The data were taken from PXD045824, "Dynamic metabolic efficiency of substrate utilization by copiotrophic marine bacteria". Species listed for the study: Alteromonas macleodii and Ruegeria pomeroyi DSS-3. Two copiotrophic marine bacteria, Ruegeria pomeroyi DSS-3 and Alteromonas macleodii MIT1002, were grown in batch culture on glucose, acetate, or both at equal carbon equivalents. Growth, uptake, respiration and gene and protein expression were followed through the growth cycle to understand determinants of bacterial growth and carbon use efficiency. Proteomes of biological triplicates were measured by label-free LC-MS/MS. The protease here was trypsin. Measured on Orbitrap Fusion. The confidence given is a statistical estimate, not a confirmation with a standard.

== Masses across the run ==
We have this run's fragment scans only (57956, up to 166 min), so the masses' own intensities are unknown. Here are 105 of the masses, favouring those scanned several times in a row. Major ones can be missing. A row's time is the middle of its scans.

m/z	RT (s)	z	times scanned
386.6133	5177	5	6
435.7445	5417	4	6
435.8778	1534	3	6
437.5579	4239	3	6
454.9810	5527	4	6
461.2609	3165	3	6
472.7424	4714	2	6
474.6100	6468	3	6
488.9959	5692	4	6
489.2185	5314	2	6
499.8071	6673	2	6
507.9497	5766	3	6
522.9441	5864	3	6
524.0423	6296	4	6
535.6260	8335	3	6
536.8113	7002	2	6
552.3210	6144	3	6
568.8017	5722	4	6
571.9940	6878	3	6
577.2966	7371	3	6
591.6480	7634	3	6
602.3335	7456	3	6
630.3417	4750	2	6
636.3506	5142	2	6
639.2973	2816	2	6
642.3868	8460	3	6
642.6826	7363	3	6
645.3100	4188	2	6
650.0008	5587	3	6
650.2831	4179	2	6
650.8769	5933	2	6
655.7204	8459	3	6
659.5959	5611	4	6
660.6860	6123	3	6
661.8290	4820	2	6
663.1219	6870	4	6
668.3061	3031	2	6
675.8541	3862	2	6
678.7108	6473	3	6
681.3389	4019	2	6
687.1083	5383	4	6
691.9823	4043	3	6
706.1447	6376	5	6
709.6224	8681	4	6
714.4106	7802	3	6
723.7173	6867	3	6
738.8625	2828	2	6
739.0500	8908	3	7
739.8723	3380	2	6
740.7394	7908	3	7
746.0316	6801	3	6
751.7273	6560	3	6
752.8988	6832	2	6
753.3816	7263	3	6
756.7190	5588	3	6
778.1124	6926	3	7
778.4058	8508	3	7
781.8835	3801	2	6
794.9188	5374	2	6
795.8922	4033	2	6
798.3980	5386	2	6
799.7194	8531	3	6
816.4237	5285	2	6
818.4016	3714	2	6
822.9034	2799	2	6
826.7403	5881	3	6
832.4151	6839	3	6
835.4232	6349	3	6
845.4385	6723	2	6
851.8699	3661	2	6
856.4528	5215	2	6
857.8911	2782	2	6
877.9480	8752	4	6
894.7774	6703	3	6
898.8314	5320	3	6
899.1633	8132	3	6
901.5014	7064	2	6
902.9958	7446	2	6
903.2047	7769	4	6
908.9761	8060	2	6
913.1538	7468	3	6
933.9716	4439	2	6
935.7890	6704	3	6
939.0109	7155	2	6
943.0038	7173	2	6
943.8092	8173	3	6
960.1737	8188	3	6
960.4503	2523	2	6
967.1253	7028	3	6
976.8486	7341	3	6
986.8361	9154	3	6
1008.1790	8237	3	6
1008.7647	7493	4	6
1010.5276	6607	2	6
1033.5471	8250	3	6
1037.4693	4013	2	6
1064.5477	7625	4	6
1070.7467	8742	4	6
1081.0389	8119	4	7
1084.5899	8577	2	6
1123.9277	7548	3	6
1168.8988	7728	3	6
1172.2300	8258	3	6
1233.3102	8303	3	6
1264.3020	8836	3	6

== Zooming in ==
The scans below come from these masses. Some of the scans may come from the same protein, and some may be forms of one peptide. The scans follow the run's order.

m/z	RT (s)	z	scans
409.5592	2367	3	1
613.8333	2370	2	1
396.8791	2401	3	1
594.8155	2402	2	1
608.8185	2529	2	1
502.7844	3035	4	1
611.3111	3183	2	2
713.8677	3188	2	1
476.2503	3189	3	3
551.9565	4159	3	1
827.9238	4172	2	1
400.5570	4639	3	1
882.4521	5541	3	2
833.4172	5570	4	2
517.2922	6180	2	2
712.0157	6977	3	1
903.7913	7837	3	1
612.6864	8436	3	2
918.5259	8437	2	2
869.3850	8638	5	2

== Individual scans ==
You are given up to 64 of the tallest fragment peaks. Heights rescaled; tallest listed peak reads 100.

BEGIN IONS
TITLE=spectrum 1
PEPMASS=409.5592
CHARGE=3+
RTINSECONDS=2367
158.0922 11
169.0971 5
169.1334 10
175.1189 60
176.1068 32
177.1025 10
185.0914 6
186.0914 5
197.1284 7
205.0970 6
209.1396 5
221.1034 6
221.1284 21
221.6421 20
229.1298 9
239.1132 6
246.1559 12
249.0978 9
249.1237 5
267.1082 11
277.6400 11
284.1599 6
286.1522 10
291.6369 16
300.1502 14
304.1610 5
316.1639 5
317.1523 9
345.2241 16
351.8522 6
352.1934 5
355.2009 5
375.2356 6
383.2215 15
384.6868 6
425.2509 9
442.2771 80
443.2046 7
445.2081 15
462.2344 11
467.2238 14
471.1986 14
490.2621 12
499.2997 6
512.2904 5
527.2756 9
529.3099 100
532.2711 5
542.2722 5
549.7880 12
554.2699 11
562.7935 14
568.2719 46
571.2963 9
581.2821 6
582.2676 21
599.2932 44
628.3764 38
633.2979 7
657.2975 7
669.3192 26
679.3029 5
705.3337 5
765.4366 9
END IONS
Peptide: KGFEHVSPVAR, 99%
From: Monooxygenase, putative (SPO3692, Q5LM72)
What each peak is: y1-NH3 158.0922, b2-NH3 169.0971, PV-CO internal 169.1334, y1 175.1189, GF-CO internal 177.1025, SP internal 185.0914, PV internal 197.1284, GF internal 205.0970, y4^2 221.6421, y2-NH3 229.1298, EH-CO internal 239.1132, y2 246.1559, EH-H2O internal 249.0978, EH internal 267.1082, VSP internal 284.1599, b5-NH3^2 291.6369, b5^2 300.1502, b3-NH3 316.1639, y3 345.2241, y7^2 383.2215, b7-NH3^2 384.6868, y4-NH3 425.2509, y4 442.2771, b4-NH3 445.2081, b4 462.2344, GFEH internal 471.1986, y5 529.3099, y10^2 549.7880, a5 571.2963, b5-H2O 581.2821, b5-NH3 582.2676, b5 599.2932, y6 628.3764, y7 765.4366

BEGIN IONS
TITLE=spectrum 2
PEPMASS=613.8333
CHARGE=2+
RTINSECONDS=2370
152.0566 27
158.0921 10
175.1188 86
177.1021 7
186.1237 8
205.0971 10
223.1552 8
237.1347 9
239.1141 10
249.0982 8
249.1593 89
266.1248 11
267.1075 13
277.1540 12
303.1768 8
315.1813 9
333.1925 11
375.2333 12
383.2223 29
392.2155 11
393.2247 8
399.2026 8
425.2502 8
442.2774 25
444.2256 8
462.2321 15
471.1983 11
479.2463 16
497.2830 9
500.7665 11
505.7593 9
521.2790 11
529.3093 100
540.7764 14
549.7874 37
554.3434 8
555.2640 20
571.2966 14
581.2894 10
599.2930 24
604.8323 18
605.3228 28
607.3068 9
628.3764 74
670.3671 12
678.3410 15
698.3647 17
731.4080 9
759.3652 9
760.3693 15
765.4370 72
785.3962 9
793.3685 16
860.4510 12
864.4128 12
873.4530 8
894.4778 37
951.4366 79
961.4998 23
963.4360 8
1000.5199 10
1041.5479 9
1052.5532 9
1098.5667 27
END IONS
Same neutral mass as scan 1, in a different charge state and at about the same time. Recurring here: that scan's b5, y1, y4, y5, y6, y7, y7^2 and y10^2.
Peptide: KGFEHVSPVAR, 99%
From: Monooxygenase, putative (SPO3692, Q5LM72)
What each peak is: y1-NH3 158.0921, y1 175.1188, GF-CO internal 177.1021, b2 186.1237, GF internal 205.0971, HV internal 237.1347, EH-CO internal 239.1141, EH-H2O internal 249.0982, EH internal 267.1075, b3-H2O 315.1813, b3 333.1925, y7^2 383.2223, y4-NH3 425.2502, y4 442.2774, b4-H2O 444.2256, b4 462.2321, GFEH internal 471.1983, y9^2 521.2790, y5 529.3093, y10^2 549.7874, a5 571.2966, b5 599.2930, parent-H2O^2 604.8323, parent-NH3^2 605.3228, y6 628.3764, a6 670.3671, b6 698.3647, y7 765.4370, b7 785.3962, y8 894.4778, y9 1041.5479, b10 1052.5532, y10 1098.5667
Apparently also in the isolation window: YISADAQSSSAK [z=2] - b2 277.1540, y4 392.2155, y5 479.2463, y6 607.3068, y7 678.3410, y8 793.3685, y10 951.4366

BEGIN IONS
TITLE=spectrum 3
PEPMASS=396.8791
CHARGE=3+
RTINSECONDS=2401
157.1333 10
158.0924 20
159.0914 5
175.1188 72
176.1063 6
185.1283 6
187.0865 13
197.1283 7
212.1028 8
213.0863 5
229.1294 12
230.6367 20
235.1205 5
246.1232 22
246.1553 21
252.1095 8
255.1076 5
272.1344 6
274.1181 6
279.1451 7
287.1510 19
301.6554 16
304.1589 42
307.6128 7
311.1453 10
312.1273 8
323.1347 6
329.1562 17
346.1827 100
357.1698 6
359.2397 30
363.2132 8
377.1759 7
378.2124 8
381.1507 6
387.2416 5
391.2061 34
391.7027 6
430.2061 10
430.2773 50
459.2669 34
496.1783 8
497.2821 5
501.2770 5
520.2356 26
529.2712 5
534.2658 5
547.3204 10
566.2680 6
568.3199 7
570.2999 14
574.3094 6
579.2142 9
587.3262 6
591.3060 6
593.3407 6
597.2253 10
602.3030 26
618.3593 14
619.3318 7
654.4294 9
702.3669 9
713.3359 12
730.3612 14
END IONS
Peptide: FRSPNQLGNR, 99%
From: Cytochrome P450 family protein (SPO1622, Q5LSZ2)
What each peak is: y1-NH3 158.0924, y1 175.1188, PN internal 212.1028, y2-NH3 272.1344, b2-NH3 287.1510, b5^2 301.6554, y3-NH3 329.1562, y3 346.1827, b6-NH3^2 357.1698, a3 363.2132, b3 391.2061, y4 459.2669, y5-NH3 570.2999, a5 574.3094, y5 587.3262, b5 602.3030, a6 702.3669, b6-NH3 713.3359, b6 730.3612
Apparently also in the isolation window: GGHEDTYALAR [z=3] - y2 246.1553, b3 252.1095, y3 359.2397, b4 381.1507, y4 430.2773, b5 496.1783, y5 593.3407, b6 597.2253

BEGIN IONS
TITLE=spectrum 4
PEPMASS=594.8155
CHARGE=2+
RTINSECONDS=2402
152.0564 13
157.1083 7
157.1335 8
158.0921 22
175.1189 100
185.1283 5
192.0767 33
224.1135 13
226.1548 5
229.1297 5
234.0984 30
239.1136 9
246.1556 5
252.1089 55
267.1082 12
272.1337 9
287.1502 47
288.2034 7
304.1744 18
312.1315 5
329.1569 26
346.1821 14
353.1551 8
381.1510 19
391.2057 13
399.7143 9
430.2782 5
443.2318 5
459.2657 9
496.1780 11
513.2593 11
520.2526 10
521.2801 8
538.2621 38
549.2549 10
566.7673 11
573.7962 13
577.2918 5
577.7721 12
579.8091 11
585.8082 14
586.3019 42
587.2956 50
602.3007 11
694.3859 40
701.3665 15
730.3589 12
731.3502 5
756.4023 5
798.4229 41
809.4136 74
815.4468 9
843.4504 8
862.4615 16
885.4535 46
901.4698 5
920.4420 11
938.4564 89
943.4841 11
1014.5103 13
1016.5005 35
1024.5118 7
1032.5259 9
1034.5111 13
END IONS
Same neutral mass as scan 3, in a different charge state and at about the same time. The peaks in common include that scan's b3, b5, b6, y1, y3 and y4.
Peptide: FRSPNQLGNR, 99%
From: Cytochrome P450 family protein (SPO1622, Q5LSZ2)
What each peak is: y1-H2O 157.1083, y1-NH3 158.0921, y1 175.1189, y2-NH3 272.1337, b2-NH3 287.1502, b2 304.1744, y3-NH3 329.1569, y3 346.1821, b3 391.2057, y7^2 399.7143, y8^2 443.2318, y4 459.2657, y9^2 521.2801, parent-H2O^2 585.8082, parent-NH3^2 586.3019, b5 602.3007, y6 701.3665, b6 730.3589, y7 798.4229, a7 815.4468, b7 843.4504, y8 885.4535, b9 1014.5103
Apparently also in the isolation window: RGDTVATLSDR [z=2] - y8 862.4615, b9 901.4698, b10 1016.5005, y10 1034.5111

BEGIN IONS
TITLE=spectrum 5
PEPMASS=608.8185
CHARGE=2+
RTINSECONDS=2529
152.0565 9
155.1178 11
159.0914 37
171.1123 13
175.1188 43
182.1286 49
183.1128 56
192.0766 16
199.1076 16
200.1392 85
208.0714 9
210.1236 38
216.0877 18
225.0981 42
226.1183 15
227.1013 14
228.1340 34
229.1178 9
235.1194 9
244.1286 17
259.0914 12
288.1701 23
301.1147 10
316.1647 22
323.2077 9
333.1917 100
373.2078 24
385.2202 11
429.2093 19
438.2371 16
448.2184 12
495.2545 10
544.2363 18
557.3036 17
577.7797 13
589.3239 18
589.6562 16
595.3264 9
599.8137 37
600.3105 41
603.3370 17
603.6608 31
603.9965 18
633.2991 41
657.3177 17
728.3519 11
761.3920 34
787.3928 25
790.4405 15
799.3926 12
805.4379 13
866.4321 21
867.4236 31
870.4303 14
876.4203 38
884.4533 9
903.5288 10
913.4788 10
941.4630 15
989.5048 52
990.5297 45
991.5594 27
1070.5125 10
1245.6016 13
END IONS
Peptide: QVIDKGQDWK, 99%
From: Monooxygenase, putative (SPO3692, Q5LM72)
What each peak is: imm(W) 159.0914, a2 200.1392, b2-H2O 210.1236, b2 228.1340, ID internal 229.1178, DK internal 244.1286, GQD internal 301.1147, y2-NH3 316.1647, b3-H2O 323.2077, y2 333.1917, DKGQ internal 429.2093, b4-H2O 438.2371, y3 448.2184, y8^2 495.2545, parent-H2O^2 599.8137, parent-NH3^2 600.3105, y5 633.2991, y6 761.3920, b8-H2O 866.4321, b8-NH3 867.4236, y7 876.4203, b8 884.4533, y8 989.5048

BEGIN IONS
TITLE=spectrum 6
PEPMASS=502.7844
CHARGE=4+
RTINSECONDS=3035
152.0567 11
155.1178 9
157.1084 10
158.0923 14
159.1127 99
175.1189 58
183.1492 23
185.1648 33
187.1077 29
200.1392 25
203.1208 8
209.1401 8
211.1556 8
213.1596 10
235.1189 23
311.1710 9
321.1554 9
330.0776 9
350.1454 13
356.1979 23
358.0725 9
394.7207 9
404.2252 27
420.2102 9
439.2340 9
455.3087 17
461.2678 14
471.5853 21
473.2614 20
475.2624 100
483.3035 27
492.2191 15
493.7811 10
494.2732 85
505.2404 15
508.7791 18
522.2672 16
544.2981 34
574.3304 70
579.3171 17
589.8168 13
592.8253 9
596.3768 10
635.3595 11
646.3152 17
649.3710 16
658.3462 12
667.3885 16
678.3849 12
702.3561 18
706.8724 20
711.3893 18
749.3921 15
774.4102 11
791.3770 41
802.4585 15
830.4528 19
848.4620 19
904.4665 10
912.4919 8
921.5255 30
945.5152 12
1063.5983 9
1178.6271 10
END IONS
Peptide: SVAKPLPHDAAPLHVAGTAR, 99%
From: Aldehyde oxidoreductase molybdenum-binding subunit PaoC (xdhB, Q5LVP7)
What each peak is: y1-H2O 157.1084, y1-NH3 158.0923, a2 159.1127, y1 175.1189, b2 187.1077, AK internal 200.1392, PH internal 235.1189, PHD internal 350.1454, y7^2 356.1979, y4 404.2252, y13^3 439.2340, y9^2 461.2678, y14^3 471.5853, b9^2 473.2614, y5 475.2624, PHDAA internal 492.2191, b10^2 508.7791, b11^2 544.2981, y6 574.3304, y12^2 589.8168, b12^2 592.8253, b6 596.3768, b13^2 649.3710, y13^2 658.3462, y14^2 706.8724, y7 711.3893, y9 921.5255, b9 945.5152, y11 1063.5983, y12 1178.6271
Apparently also in the isolation window: RVNIPSYR [z=2] - b4 483.3035, y4 522.2672, b6 667.3885, y6 749.3921, b7 830.4528, y7 848.4620

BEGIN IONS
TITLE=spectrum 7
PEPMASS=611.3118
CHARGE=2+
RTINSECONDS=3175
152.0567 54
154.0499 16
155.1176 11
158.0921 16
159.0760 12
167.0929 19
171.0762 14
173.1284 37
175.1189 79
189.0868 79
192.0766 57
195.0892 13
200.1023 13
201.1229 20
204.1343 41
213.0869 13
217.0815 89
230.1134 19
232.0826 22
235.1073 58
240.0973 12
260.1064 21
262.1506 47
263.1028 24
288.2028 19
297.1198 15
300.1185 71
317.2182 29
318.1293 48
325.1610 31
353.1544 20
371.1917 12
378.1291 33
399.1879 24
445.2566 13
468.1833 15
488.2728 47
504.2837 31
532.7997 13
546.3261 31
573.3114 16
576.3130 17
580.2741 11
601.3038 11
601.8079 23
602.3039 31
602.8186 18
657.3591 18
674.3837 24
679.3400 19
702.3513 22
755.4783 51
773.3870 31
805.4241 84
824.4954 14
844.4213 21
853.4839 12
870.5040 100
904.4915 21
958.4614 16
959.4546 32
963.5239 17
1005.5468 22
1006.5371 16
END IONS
Peptide: SETVMQTQIGK, 99%
From: Cytochrome P450 family protein (SPO1622, Q5LSZ2)
What each peak is: a2 189.0868, y2 204.1343, b2 217.0815, b3-H2O 300.1185, y3 317.2182, b3 318.1293, b4-H2O 399.1879, y5 546.3261, parent-H2O^2 602.3039, y6-NH3 657.3591, y6 674.3837, y7 805.4241, y8 904.4915, y9 1005.5468

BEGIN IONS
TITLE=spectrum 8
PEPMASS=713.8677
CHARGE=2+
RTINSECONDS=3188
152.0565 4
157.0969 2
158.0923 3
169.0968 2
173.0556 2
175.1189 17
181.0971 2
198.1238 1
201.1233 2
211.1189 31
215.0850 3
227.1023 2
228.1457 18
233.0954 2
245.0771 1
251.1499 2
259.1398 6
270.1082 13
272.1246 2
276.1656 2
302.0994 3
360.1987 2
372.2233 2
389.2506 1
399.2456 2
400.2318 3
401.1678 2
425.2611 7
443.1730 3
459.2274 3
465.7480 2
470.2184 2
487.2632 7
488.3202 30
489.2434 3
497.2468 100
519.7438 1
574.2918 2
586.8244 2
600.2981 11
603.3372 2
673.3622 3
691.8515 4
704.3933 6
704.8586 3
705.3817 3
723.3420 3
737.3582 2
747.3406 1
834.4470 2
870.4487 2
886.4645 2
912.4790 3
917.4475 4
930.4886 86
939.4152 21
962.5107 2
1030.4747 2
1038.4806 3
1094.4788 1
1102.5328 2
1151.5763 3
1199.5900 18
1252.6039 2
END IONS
Peptide: ARPGDPETDVLTR, 99%
From: Cytochrome P450 family protein (SPO1622, Q5LSZ2)
What each peak is: y1-NH3 158.0923, GD internal 173.0556, y1 175.1189, b2-NH3 211.1189, PE internal 227.1023, b2 228.1457, y2-NH3 259.1398, PGD internal 270.1082, y2 276.1656, y3-NH3 372.2233, y3 389.2506, y8^2 465.7480, y4 488.3202, b5 497.2468, b10^2 519.7438, y11^2 600.2981, y6 704.3933, parent-H2O^2 704.8586, b7 723.3420, y8-H2O 912.4790, y8 930.4886, b9 939.4152, b10 1038.4806, y10 1102.5328, b11 1151.5763, y11 1199.5900
Apparently also in the isolation window: MTVC(cam)NM(ox)AIEGGAR [z=2] - b2 233.0954, y4 360.1987, y5 489.2434, y7 673.3622, y10 1094.4788

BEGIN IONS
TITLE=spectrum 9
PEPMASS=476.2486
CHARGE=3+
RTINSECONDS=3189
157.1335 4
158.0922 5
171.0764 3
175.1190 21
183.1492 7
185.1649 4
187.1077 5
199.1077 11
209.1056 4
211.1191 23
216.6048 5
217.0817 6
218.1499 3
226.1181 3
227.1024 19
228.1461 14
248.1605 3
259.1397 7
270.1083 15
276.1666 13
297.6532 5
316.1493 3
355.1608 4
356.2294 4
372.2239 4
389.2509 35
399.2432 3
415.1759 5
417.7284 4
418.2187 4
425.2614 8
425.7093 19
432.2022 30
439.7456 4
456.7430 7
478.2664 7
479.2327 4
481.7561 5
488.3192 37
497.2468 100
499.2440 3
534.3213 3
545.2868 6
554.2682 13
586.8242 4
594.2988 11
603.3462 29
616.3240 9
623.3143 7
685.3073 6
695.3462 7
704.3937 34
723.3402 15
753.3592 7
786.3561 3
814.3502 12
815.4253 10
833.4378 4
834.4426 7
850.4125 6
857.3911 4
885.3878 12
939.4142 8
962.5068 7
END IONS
The same neutral mass as scan 8, at another charge and at about the same time. Shared peaks include that scan's b5, b7, b9, y1, y2, y3, y4 and y6.
Peptide: ARPGDPETDVLTR, 99%
From: Cytochrome P450 family protein (SPO1622, Q5LSZ2)
What each peak is: y1-NH3 158.0922, y1 175.1190, PE-CO internal 199.1077, b2-NH3 211.1191, TD internal 217.0817, PE internal 227.1024, b2 228.1461, y2-NH3 259.1397, PGD internal 270.1083, y2 276.1666, b6^2 297.6532, TDV internal 316.1493, y3-NH3 372.2239, y3 389.2509, y8-H2O^2 456.7430, b5-H2O 479.2327, y4 488.3192, b5 497.2468, b6 594.2988, y5 603.3462, a7 695.3462, y6 704.3937, b7 723.3402, y7-H2O 815.4253, y7 833.4378, b9 939.4142
Apparently also in the isolation window: NARPDMEALPC(cam)R [z=3] - y3 432.2022, y4 545.2868, b5 554.2682, y5 616.3240, b6 685.3073, b7 814.3502, b8 885.3878

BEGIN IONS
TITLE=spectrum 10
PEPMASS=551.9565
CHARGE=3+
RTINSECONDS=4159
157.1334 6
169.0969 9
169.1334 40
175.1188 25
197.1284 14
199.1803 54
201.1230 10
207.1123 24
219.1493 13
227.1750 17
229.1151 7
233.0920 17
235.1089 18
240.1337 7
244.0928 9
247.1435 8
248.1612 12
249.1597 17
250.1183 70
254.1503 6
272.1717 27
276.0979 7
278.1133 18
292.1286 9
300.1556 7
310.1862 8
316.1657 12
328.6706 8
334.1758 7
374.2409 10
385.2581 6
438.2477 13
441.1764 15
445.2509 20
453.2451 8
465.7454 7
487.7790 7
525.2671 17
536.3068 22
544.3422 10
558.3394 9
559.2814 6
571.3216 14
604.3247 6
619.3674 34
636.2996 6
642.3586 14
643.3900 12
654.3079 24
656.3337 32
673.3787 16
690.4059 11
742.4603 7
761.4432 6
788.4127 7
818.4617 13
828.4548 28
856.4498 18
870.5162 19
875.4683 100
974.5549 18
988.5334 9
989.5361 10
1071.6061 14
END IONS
Peptide: NYYAAPVGGAAPHIPR, 99%
From: Aldehyde oxidoreductase molybdenum-binding subunit PaoC (xdhB, Q5LVP7)
What each peak is: AP internal 169.0969, PV-CO internal 169.1334, y1 175.1188, PV internal 197.1284, YA-CO internal 207.1123, YA internal 235.1089, AAP internal 240.1337, a2 250.1183, PVG internal 254.1503, y2 272.1717, b2 278.1133, y5^2 310.1862, y3 385.2581, y9^2 438.2477, b3 441.1764, PVGGAA internal 453.2451, y10^2 487.7790, y11^2 536.3068, y5 619.3674, y6-NH3 673.3787, y6 690.4059, y7 761.4432, y8 818.4617, y10 974.5549, y11 1071.6061
Apparently also in the isolation window: ILSDEGINIK [z=2] - b2 227.1750, y3 374.2409, y5 544.3422, y7 788.4127, y9 988.5334

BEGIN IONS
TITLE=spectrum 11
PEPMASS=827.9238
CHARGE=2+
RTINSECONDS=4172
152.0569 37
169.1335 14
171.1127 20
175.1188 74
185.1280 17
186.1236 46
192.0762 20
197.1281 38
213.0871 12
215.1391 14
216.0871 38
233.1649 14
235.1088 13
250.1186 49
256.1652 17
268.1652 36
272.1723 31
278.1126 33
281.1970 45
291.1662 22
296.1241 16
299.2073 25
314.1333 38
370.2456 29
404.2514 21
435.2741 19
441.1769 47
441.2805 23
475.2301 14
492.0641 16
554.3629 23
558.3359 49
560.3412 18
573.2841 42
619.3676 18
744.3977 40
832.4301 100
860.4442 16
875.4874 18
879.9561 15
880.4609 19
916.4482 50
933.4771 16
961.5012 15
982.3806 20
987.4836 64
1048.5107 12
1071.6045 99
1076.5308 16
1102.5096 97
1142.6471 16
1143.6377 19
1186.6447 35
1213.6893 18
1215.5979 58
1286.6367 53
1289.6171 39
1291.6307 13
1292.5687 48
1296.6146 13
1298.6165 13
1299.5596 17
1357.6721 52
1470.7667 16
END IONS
Peptide: NYYAAPVGGAAPHIPR as its M+1 isotope, 90%
From: Aldehyde oxidoreductase molybdenum-binding subunit PaoC (xdhB, Q5LVP7)
What each peak is: y1 175.1188, a2 250.1186, APV internal 268.1652, y2 272.1723, b2 278.1126, b3 441.1769, y5 619.3676, y9 875.4874, y11 1071.6045, y12 1142.6471, y13 1213.6893

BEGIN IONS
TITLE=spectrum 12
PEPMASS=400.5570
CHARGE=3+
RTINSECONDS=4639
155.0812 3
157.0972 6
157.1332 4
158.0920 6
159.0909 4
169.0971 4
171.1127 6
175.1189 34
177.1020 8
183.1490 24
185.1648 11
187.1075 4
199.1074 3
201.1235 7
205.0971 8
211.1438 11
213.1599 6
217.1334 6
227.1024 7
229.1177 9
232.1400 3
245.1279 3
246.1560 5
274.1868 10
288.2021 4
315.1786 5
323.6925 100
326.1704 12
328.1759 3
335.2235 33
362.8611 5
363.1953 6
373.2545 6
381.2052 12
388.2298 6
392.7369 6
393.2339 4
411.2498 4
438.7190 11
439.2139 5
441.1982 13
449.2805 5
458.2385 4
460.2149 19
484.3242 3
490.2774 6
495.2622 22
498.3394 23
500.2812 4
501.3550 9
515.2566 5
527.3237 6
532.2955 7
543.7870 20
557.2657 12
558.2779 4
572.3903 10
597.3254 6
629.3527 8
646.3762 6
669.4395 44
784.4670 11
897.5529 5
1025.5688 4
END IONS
Peptide: IPLDDPFRAR, 99%
From: Monooxygenase, putative (SPO3692, Q5LM72)
What each peak is: y1-NH3 158.0920, y1 175.1189, a2 183.1490, LD-CO internal 201.1235, b2 211.1438, PF-CO internal 217.1334, LD internal 229.1177, PF internal 245.1279, y2 246.1560, y5-NH3^2 315.1786, y5^2 323.6925, PLD internal 326.1704, y9^3 362.8611, y9^3 13C 363.1953, y6^2 381.2052, y7^2 438.7190, PLDD internal 441.1982, y8^2 495.2622, y4-NH3 532.2955, y9^2 543.7870, y5-NH3 629.3527, y5 646.3762
Apparently also in the isolation window: FGVIDPAKVVR [z=3] - b2 205.0971, y2 274.1868, y3 373.2545, y5 572.3903, y6 669.4395, y7 784.4670, y8 897.5529

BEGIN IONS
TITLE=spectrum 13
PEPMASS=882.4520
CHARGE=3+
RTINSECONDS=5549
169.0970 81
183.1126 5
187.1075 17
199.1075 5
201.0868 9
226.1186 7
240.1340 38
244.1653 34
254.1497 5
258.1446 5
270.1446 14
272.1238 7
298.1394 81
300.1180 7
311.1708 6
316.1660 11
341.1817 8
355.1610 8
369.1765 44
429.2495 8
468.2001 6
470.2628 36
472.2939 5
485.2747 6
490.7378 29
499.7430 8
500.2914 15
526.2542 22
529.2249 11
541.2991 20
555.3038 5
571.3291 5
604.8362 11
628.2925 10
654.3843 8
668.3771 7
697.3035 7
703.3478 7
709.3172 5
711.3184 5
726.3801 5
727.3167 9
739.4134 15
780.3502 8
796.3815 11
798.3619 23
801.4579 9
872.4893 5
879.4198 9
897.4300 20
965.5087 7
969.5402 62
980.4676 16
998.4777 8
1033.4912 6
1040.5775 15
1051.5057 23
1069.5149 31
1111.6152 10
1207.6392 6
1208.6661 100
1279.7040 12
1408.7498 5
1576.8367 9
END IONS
Peptide: TPAPSDSAAVTAPAEAPAAPAFLAPEPK, 99%
From: Lipoprotein (SPO1770, Q5LSJ8)
What each peak is: PA internal 169.0970, y3^2 187.1075, b2 199.1075, AE internal 201.0868, APA internal 240.1340, y2 244.1653, b3 270.1446, AEA internal 272.1238, PAE internal 298.1394, PSD internal 300.1180, APAA internal 311.1708, PAF internal 316.1660, TAPA internal 341.1817, APAE internal 369.1765, PAFL internal 429.2495, y4 470.2628, y9^2 485.2747, PSDSAA internal 529.2249, y5 541.2991, y12^2 604.8362, y6 654.3843, b8-H2O 709.3172, b9-H2O 780.3502, b9 798.3619, y7 801.4579, y8 872.4893, b10-H2O 879.4198, b10 897.4300, y9 969.5402, b11-H2O 980.4676, b11 998.4777, y10 1040.5775, b12-H2O 1051.5057, b12 1069.5149, y11 1111.6152, y12 1208.6661, y13 1279.7040, y14 1408.7498, y16 1576.8367

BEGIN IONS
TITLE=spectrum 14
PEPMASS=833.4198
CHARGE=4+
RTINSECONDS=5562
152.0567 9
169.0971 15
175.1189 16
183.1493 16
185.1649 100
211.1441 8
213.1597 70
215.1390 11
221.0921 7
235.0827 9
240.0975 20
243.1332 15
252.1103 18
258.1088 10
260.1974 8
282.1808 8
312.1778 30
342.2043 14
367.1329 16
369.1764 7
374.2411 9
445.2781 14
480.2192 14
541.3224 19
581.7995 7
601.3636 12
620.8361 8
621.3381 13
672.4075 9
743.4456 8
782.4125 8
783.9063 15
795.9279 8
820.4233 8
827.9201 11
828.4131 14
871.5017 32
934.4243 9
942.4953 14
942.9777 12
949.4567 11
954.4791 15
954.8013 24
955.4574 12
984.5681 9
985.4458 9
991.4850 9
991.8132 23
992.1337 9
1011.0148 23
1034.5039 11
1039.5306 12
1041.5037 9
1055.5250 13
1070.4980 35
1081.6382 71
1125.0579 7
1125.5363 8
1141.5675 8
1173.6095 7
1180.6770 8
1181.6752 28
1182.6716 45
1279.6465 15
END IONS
Peptide: VLEQGTDENGPIGHGWTYSAHPIGAAAGVANLK, 99%
From: Diaminobutyric acid transaminase (doeD, Q5LUB8)
What each peak is: PI-CO internal 183.1493, a2 185.1649, PI internal 211.1441, b2 213.1597, LE-CO internal 215.1390, EQ-H2O internal 240.0975, LE internal 243.1332, GHG internal 252.1103, EQ internal 258.1088, y2 260.1974, b3 342.2043, y3 374.2411, y4 445.2781, y12^2 541.3224, y6 601.3636, y7 672.4075, y8 743.4456, y24^3 782.4125, y25^3 820.4233, y10 871.5017, y19^2 942.4953, y29^3 954.4791, y11 984.5681, y20^2 1011.0148, y21^2 1039.5306, y12 1081.6382, b21^2 1125.5363

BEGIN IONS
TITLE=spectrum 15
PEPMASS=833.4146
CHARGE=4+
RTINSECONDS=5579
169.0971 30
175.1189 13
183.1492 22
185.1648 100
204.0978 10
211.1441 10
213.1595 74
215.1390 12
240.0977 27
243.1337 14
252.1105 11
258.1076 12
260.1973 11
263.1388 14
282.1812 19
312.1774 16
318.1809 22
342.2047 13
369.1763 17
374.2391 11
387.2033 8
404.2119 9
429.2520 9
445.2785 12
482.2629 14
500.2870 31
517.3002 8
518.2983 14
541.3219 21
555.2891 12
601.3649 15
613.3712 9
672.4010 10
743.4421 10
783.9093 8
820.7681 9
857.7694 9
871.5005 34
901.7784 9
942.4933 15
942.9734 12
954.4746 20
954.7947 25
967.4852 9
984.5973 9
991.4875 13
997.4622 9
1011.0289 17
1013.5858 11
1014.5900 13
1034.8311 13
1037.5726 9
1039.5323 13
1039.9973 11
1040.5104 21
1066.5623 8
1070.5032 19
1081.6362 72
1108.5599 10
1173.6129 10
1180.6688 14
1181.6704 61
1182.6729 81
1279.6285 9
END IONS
Same precursor as scan 14 and at about the same time. Recurring here: scan 14's y8, y10, y12, y12^2, y19^2, y20^2, y21^2 and y29^3.
Peptide: VLEQGTDENGPIGHGWTYSAHPIGAAAGVANLK, 99%
From: Diaminobutyric acid transaminase (doeD, Q5LUB8)
What each peak is: a2 185.1648, b2 213.1595, GHG internal 252.1105, y2 260.1973, b3 342.2047, y3 374.2391, y4 445.2785, y12^2 541.3219, y6 601.3649, y7 672.4010, y8 743.4421, y10 871.5005, y27^3 901.7784, y19^2 942.4933, y29^3 954.4746, y11 984.5973, y20^2 1011.0289, y21^2 1039.5323, y12 1081.6362

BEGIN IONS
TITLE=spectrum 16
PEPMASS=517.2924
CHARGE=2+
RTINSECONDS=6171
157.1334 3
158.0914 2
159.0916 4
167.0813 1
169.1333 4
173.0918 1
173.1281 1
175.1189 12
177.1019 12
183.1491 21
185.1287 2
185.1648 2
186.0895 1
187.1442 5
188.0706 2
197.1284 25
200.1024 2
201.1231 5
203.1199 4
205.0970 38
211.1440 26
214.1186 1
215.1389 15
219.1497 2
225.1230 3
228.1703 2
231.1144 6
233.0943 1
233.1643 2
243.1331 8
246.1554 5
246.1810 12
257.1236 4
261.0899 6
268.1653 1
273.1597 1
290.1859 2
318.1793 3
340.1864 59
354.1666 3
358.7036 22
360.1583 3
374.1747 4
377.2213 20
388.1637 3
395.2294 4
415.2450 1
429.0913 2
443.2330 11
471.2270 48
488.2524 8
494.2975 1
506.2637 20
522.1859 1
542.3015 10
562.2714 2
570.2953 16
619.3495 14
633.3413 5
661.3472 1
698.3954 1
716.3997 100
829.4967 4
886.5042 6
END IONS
Peptide: FGIPLEMVK, 99%
From: Aldehyde oxidoreductase molybdenum-binding subunit PaoC (xdhB, Q5LVP7)
What each peak is: a2 177.1019, IP-CO internal 183.1491, MV-CO internal 203.1199, b2 205.0970, IP internal 211.1440, LE-CO internal 215.1389, LE-H2O internal 225.1230, y2-H2O 228.1703, MV internal 231.1144, EM-CO internal 233.0943, LE internal 243.1331, y2 246.1810, EM internal 261.0899, GIP internal 268.1653, a3 290.1859, b3 318.1793, PLE internal 340.1864, y6^2 358.7036, EMV internal 360.1583, LEM internal 374.1747, y3 377.2213, y7^2 415.2450, PLEM internal 471.2270, y4-H2O 488.2524, y4 506.2637, PLEMV internal 570.2953, y5 619.3495, y6-H2O 698.3954, y6 716.3997, y8 886.5042

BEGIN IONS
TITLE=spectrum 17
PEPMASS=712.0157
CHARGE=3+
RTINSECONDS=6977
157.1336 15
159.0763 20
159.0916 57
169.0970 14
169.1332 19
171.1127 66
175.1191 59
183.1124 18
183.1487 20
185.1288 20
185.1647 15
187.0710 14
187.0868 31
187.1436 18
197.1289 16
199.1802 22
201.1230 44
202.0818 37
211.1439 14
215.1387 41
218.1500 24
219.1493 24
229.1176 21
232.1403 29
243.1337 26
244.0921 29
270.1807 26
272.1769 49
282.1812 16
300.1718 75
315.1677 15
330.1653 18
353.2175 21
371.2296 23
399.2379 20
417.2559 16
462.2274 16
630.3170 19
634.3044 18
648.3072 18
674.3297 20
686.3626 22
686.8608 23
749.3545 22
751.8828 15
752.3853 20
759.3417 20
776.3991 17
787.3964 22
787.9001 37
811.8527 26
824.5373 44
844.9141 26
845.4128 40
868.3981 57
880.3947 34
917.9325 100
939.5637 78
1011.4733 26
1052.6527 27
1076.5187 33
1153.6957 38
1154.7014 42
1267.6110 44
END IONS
Peptide: LWVLC(cam)DRDPVMTWTEGR, 90%
From: Monooxygenase, putative (SPO3692, Q5LM72)
What each peak is: imm(W) 159.0916, y1 175.1191, y2 232.1403, a2 272.1769, b2 300.1718, b3 399.2379, y4 462.2274, y5 648.3072, y11^2 674.3297, y6 749.3545, b6 787.3964, y13^2 811.8527, y14^2 868.3981, y7 880.3947, y15^2 917.9325, y9 1076.5187
Apparently also in the isolation window: AVVTLDLPVIQVR [z=2] - b2 171.1127, b3 270.1807, b4 371.2296, y7 824.5373, y8 939.5637, y9 1052.6527, y10 1153.6957

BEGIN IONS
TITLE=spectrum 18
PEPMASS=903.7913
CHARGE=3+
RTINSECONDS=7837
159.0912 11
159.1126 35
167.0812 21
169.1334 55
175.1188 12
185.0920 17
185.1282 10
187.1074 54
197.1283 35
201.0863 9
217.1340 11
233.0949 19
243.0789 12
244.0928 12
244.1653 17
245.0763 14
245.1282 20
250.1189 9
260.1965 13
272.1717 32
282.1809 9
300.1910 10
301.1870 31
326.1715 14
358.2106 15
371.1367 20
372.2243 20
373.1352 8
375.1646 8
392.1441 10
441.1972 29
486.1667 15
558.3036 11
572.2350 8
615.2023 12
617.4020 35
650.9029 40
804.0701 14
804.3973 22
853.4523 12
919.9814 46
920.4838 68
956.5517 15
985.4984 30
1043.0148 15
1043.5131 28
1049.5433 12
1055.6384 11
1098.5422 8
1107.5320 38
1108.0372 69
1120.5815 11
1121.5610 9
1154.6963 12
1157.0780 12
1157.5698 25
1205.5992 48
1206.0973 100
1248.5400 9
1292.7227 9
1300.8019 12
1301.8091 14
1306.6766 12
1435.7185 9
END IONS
Peptide: SVIPVEDMPEELRWNAATLWAGPK, 90%
From: Monooxygenase, putative (SPO3692, Q5LM72)
What each peak is: imm(W) 159.0912, a2 159.1126, b2 187.1074, y2 244.1653, b3-H2O 282.1809, b3 300.1910, y3 301.1870, PVE internal 326.1715, y4 372.2243, PVED internal 441.1972, y5 558.3036, PVEDM internal 572.2350, y21^3 804.0701, y21^3 13C 804.3973, y16^2 919.9814, y16^2 13C 920.4838, y17^2 985.4984, y18^2 1043.0148, y18^2 13C 1043.5131, y19^2 1107.5320, y19^2 13C 1108.0372, y20^2 1157.0780, y20^2 13C 1157.5698, y21^2 1205.5992, y21^2 13C 1206.0973

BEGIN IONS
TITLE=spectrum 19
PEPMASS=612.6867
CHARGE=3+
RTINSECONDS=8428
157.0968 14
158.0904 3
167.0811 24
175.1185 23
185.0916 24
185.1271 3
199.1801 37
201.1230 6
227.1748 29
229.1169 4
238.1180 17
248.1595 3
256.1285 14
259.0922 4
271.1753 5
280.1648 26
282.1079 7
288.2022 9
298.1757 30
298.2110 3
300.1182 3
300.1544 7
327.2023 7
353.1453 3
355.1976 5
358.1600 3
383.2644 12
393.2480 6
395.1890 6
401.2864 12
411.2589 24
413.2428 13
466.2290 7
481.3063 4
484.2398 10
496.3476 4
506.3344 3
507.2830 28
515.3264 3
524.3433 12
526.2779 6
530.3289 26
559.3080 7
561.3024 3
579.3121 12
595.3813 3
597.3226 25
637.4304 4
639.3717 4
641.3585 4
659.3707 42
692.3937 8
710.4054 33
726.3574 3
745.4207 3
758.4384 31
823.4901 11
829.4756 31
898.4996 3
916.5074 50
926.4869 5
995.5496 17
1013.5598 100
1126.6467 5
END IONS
Peptide: LLADPSLLPSAVEEILR, 99%
From: Cytochrome P450 family protein (SPO1622, Q5LSZ2)
What each peak is: PS-CO internal 157.0968, y1-NH3 158.0904, PS-H2O internal 167.0811, y1 175.1185, PS internal 185.0916, LA internal 185.1271, a2 199.1801, SL internal 201.1230, b2 227.1748, VE internal 229.1169, PSA-H2O internal 238.1180, PSA internal 256.1285, EE internal 259.0922, y2-NH3 271.1753, PSL-H2O internal 280.1648, DPS-H2O internal 282.1079, y2 288.2022, PSL internal 298.1757, b3 298.2110, DPS internal 300.1182, LAD internal 300.1544, PSAV internal 355.1976, VEE internal 358.1600, y3 401.2864, PSLL internal 411.2589, b4 413.2428, PSAVE internal 484.2398, y9^2 507.2830, y4 530.3289, b6-H2O 579.3121, b6 597.3226, y5-H2O 641.3585, y5 659.3707, b7-H2O 692.3937, b7 710.4054, y6 758.4384, b8 823.4901, y7 829.4756, y8-H2O 898.4996, y8 916.5074, y9-H2O 995.5496, y9 1013.5598, y10 1126.6467

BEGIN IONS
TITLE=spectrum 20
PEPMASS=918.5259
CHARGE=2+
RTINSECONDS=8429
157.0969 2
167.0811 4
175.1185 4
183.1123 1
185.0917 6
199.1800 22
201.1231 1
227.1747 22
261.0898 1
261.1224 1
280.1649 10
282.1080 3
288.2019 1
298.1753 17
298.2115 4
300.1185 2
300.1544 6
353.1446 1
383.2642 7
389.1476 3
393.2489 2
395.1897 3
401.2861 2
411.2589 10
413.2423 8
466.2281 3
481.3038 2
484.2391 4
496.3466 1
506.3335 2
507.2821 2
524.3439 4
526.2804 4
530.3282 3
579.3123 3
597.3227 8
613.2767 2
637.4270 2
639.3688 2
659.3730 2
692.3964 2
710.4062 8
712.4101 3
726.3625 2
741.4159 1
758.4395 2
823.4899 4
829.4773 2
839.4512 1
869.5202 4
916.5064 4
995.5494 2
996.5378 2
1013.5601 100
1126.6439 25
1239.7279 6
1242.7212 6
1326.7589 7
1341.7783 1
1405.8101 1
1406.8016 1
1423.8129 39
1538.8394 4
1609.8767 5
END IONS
The same neutral mass as scan 19, at another charge and at about the same time. Recurring here: that scan's y4, y5, y6, y7, y8, y9, y9^2 and y10.
Peptide: LLADPSLLPSAVEEILR, 99%
From: Cytochrome P450 family protein (SPO1622, Q5LSZ2)
What each peak is: PS-CO internal 157.0969, PS-H2O internal 167.0811, y1 175.1185, SL-H2O internal 183.1123, PS internal 185.0917, a2 199.1800, SL internal 201.1231, b2 227.1747, PSL-H2O internal 280.1649, DPS-H2O internal 282.1080, y2 288.2019, PSL internal 298.1753, b3 298.2115, DPS internal 300.1185, LAD internal 300.1544, y3 401.2861, PSLL internal 411.2589, b4 413.2423, PSAVE internal 484.2391, y9^2 507.2821, y4 530.3282, b6-H2O 579.3123, b6 597.3227, PSAVEE internal 613.2767, y5 659.3730, b7-H2O 692.3964, b7 710.4062, y13^2 712.4101, y6-NH3 741.4159, y6 758.4395, b8 823.4899, y7 829.4773, y8 916.5064, y9-H2O 995.5494, y9-NH3 996.5378, y9 1013.5601, y10 1126.6439, y11 1239.7279, y12 1326.7589, y13-H2O 1405.8101, y13-H2O 13C 1406.8016, y13 1423.8129, y14 1538.8394, y15 1609.8767
Apparently also in the isolation window: MEQVLGDIDKVILDGEGSGSQGVVPYLPLNELRK [z=4] - b2 261.0898, b3 389.1476, y7 869.5202, y10 1242.7212, y11 1341.7783

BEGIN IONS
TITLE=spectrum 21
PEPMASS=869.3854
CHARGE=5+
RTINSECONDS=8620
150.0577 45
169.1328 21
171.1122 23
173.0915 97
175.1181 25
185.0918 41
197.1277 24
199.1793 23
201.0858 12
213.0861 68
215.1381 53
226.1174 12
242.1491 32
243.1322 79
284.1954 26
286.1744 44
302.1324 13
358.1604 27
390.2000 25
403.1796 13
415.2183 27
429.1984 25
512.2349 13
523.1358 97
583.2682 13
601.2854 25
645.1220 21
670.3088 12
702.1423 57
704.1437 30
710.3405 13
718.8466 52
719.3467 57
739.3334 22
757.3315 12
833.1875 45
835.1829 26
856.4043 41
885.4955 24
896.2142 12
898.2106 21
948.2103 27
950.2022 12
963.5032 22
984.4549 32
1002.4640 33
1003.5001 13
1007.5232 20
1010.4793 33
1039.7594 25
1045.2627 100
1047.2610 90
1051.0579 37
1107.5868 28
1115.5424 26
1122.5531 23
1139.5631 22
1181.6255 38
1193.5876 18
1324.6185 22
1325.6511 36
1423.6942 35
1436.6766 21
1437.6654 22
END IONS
Peptide: none found

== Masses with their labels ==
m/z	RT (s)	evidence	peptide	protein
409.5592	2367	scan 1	KGFEHVSPVAR	Monooxygenase, putative (Q5LM72)
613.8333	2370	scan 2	KGFEHVSPVAR	Monooxygenase, putative (Q5LM72)
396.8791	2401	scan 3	FRSPNQLGNR	Cytochrome P450 family protein (Q5LSZ2)
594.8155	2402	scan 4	FRSPNQLGNR	Cytochrome P450 family protein (Q5LSZ2)
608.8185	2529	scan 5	QVIDKGQDWK	Monooxygenase, putative (Q5LM72)
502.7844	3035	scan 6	SVAKPLPHDAAPLHVAGTAR	xdhB
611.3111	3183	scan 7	SETVMQTQIGK	Cytochrome P450 family protein (Q5LSZ2)
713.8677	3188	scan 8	ARPGDPETDVLTR	Cytochrome P450 family protein (Q5LSZ2)
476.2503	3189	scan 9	ARPGDPETDVLTR	Cytochrome P450 family protein (Q5LSZ2)
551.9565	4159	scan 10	NYYAAPVGGAAPHIPR	xdhB
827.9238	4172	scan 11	NYYAAPVGGAAPHIPR as its M+1 isotope	xdhB
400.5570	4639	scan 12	IPLDDPFRAR	Monooxygenase, putative (Q5LM72)
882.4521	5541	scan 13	TPAPSDSAAVTAPAEAPAAPAFLAPEPK	Lipoprotein (Q5LSJ8)
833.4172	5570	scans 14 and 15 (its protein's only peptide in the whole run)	VLEQGTDENGPIGHGWTYSAHPIGAAAGVANLK	doeD (rests on one peptide)
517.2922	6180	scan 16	FGIPLEMVK	xdhB
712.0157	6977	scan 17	LWVLC(cam)DRDPVMTWTEGR	Monooxygenase, putative (Q5LM72)
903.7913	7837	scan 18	SVIPVEDMPEELRWNAATLWAGPK	Monooxygenase, putative (Q5LM72)
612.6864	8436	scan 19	LLADPSLLPSAVEEILR	Cytochrome P450 family protein (Q5LSZ2)
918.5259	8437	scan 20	LLADPSLLPSAVEEILR	Cytochrome P450 family protein (Q5LSZ2)
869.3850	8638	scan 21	unknown	-

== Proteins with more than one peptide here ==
- Scans 1, 2, 5, 12, 17 and 18: 5 peptides of Monooxygenase, putative (SPO3692, Q5LM72). These scans cover residues 88-97, 187-210 and 250-287 of its 395 residues.
- Scans 3, 4, 7, 8, 9, 19 and 20: 4 peptides of Cytochrome P450 family protein (SPO1622, Q5LSZ2). These scans cover residues 25-35, 234-246 and 298-324 of its 430 residues.
- Scans 6, 10, 11 and 16: 3 peptides of Aldehyde oxidoreductase molybdenum-binding subunit PaoC (xdhB, Q5LVP7). These scans cover residues 2-21, 376-391 and 503-511 of its 776 residues.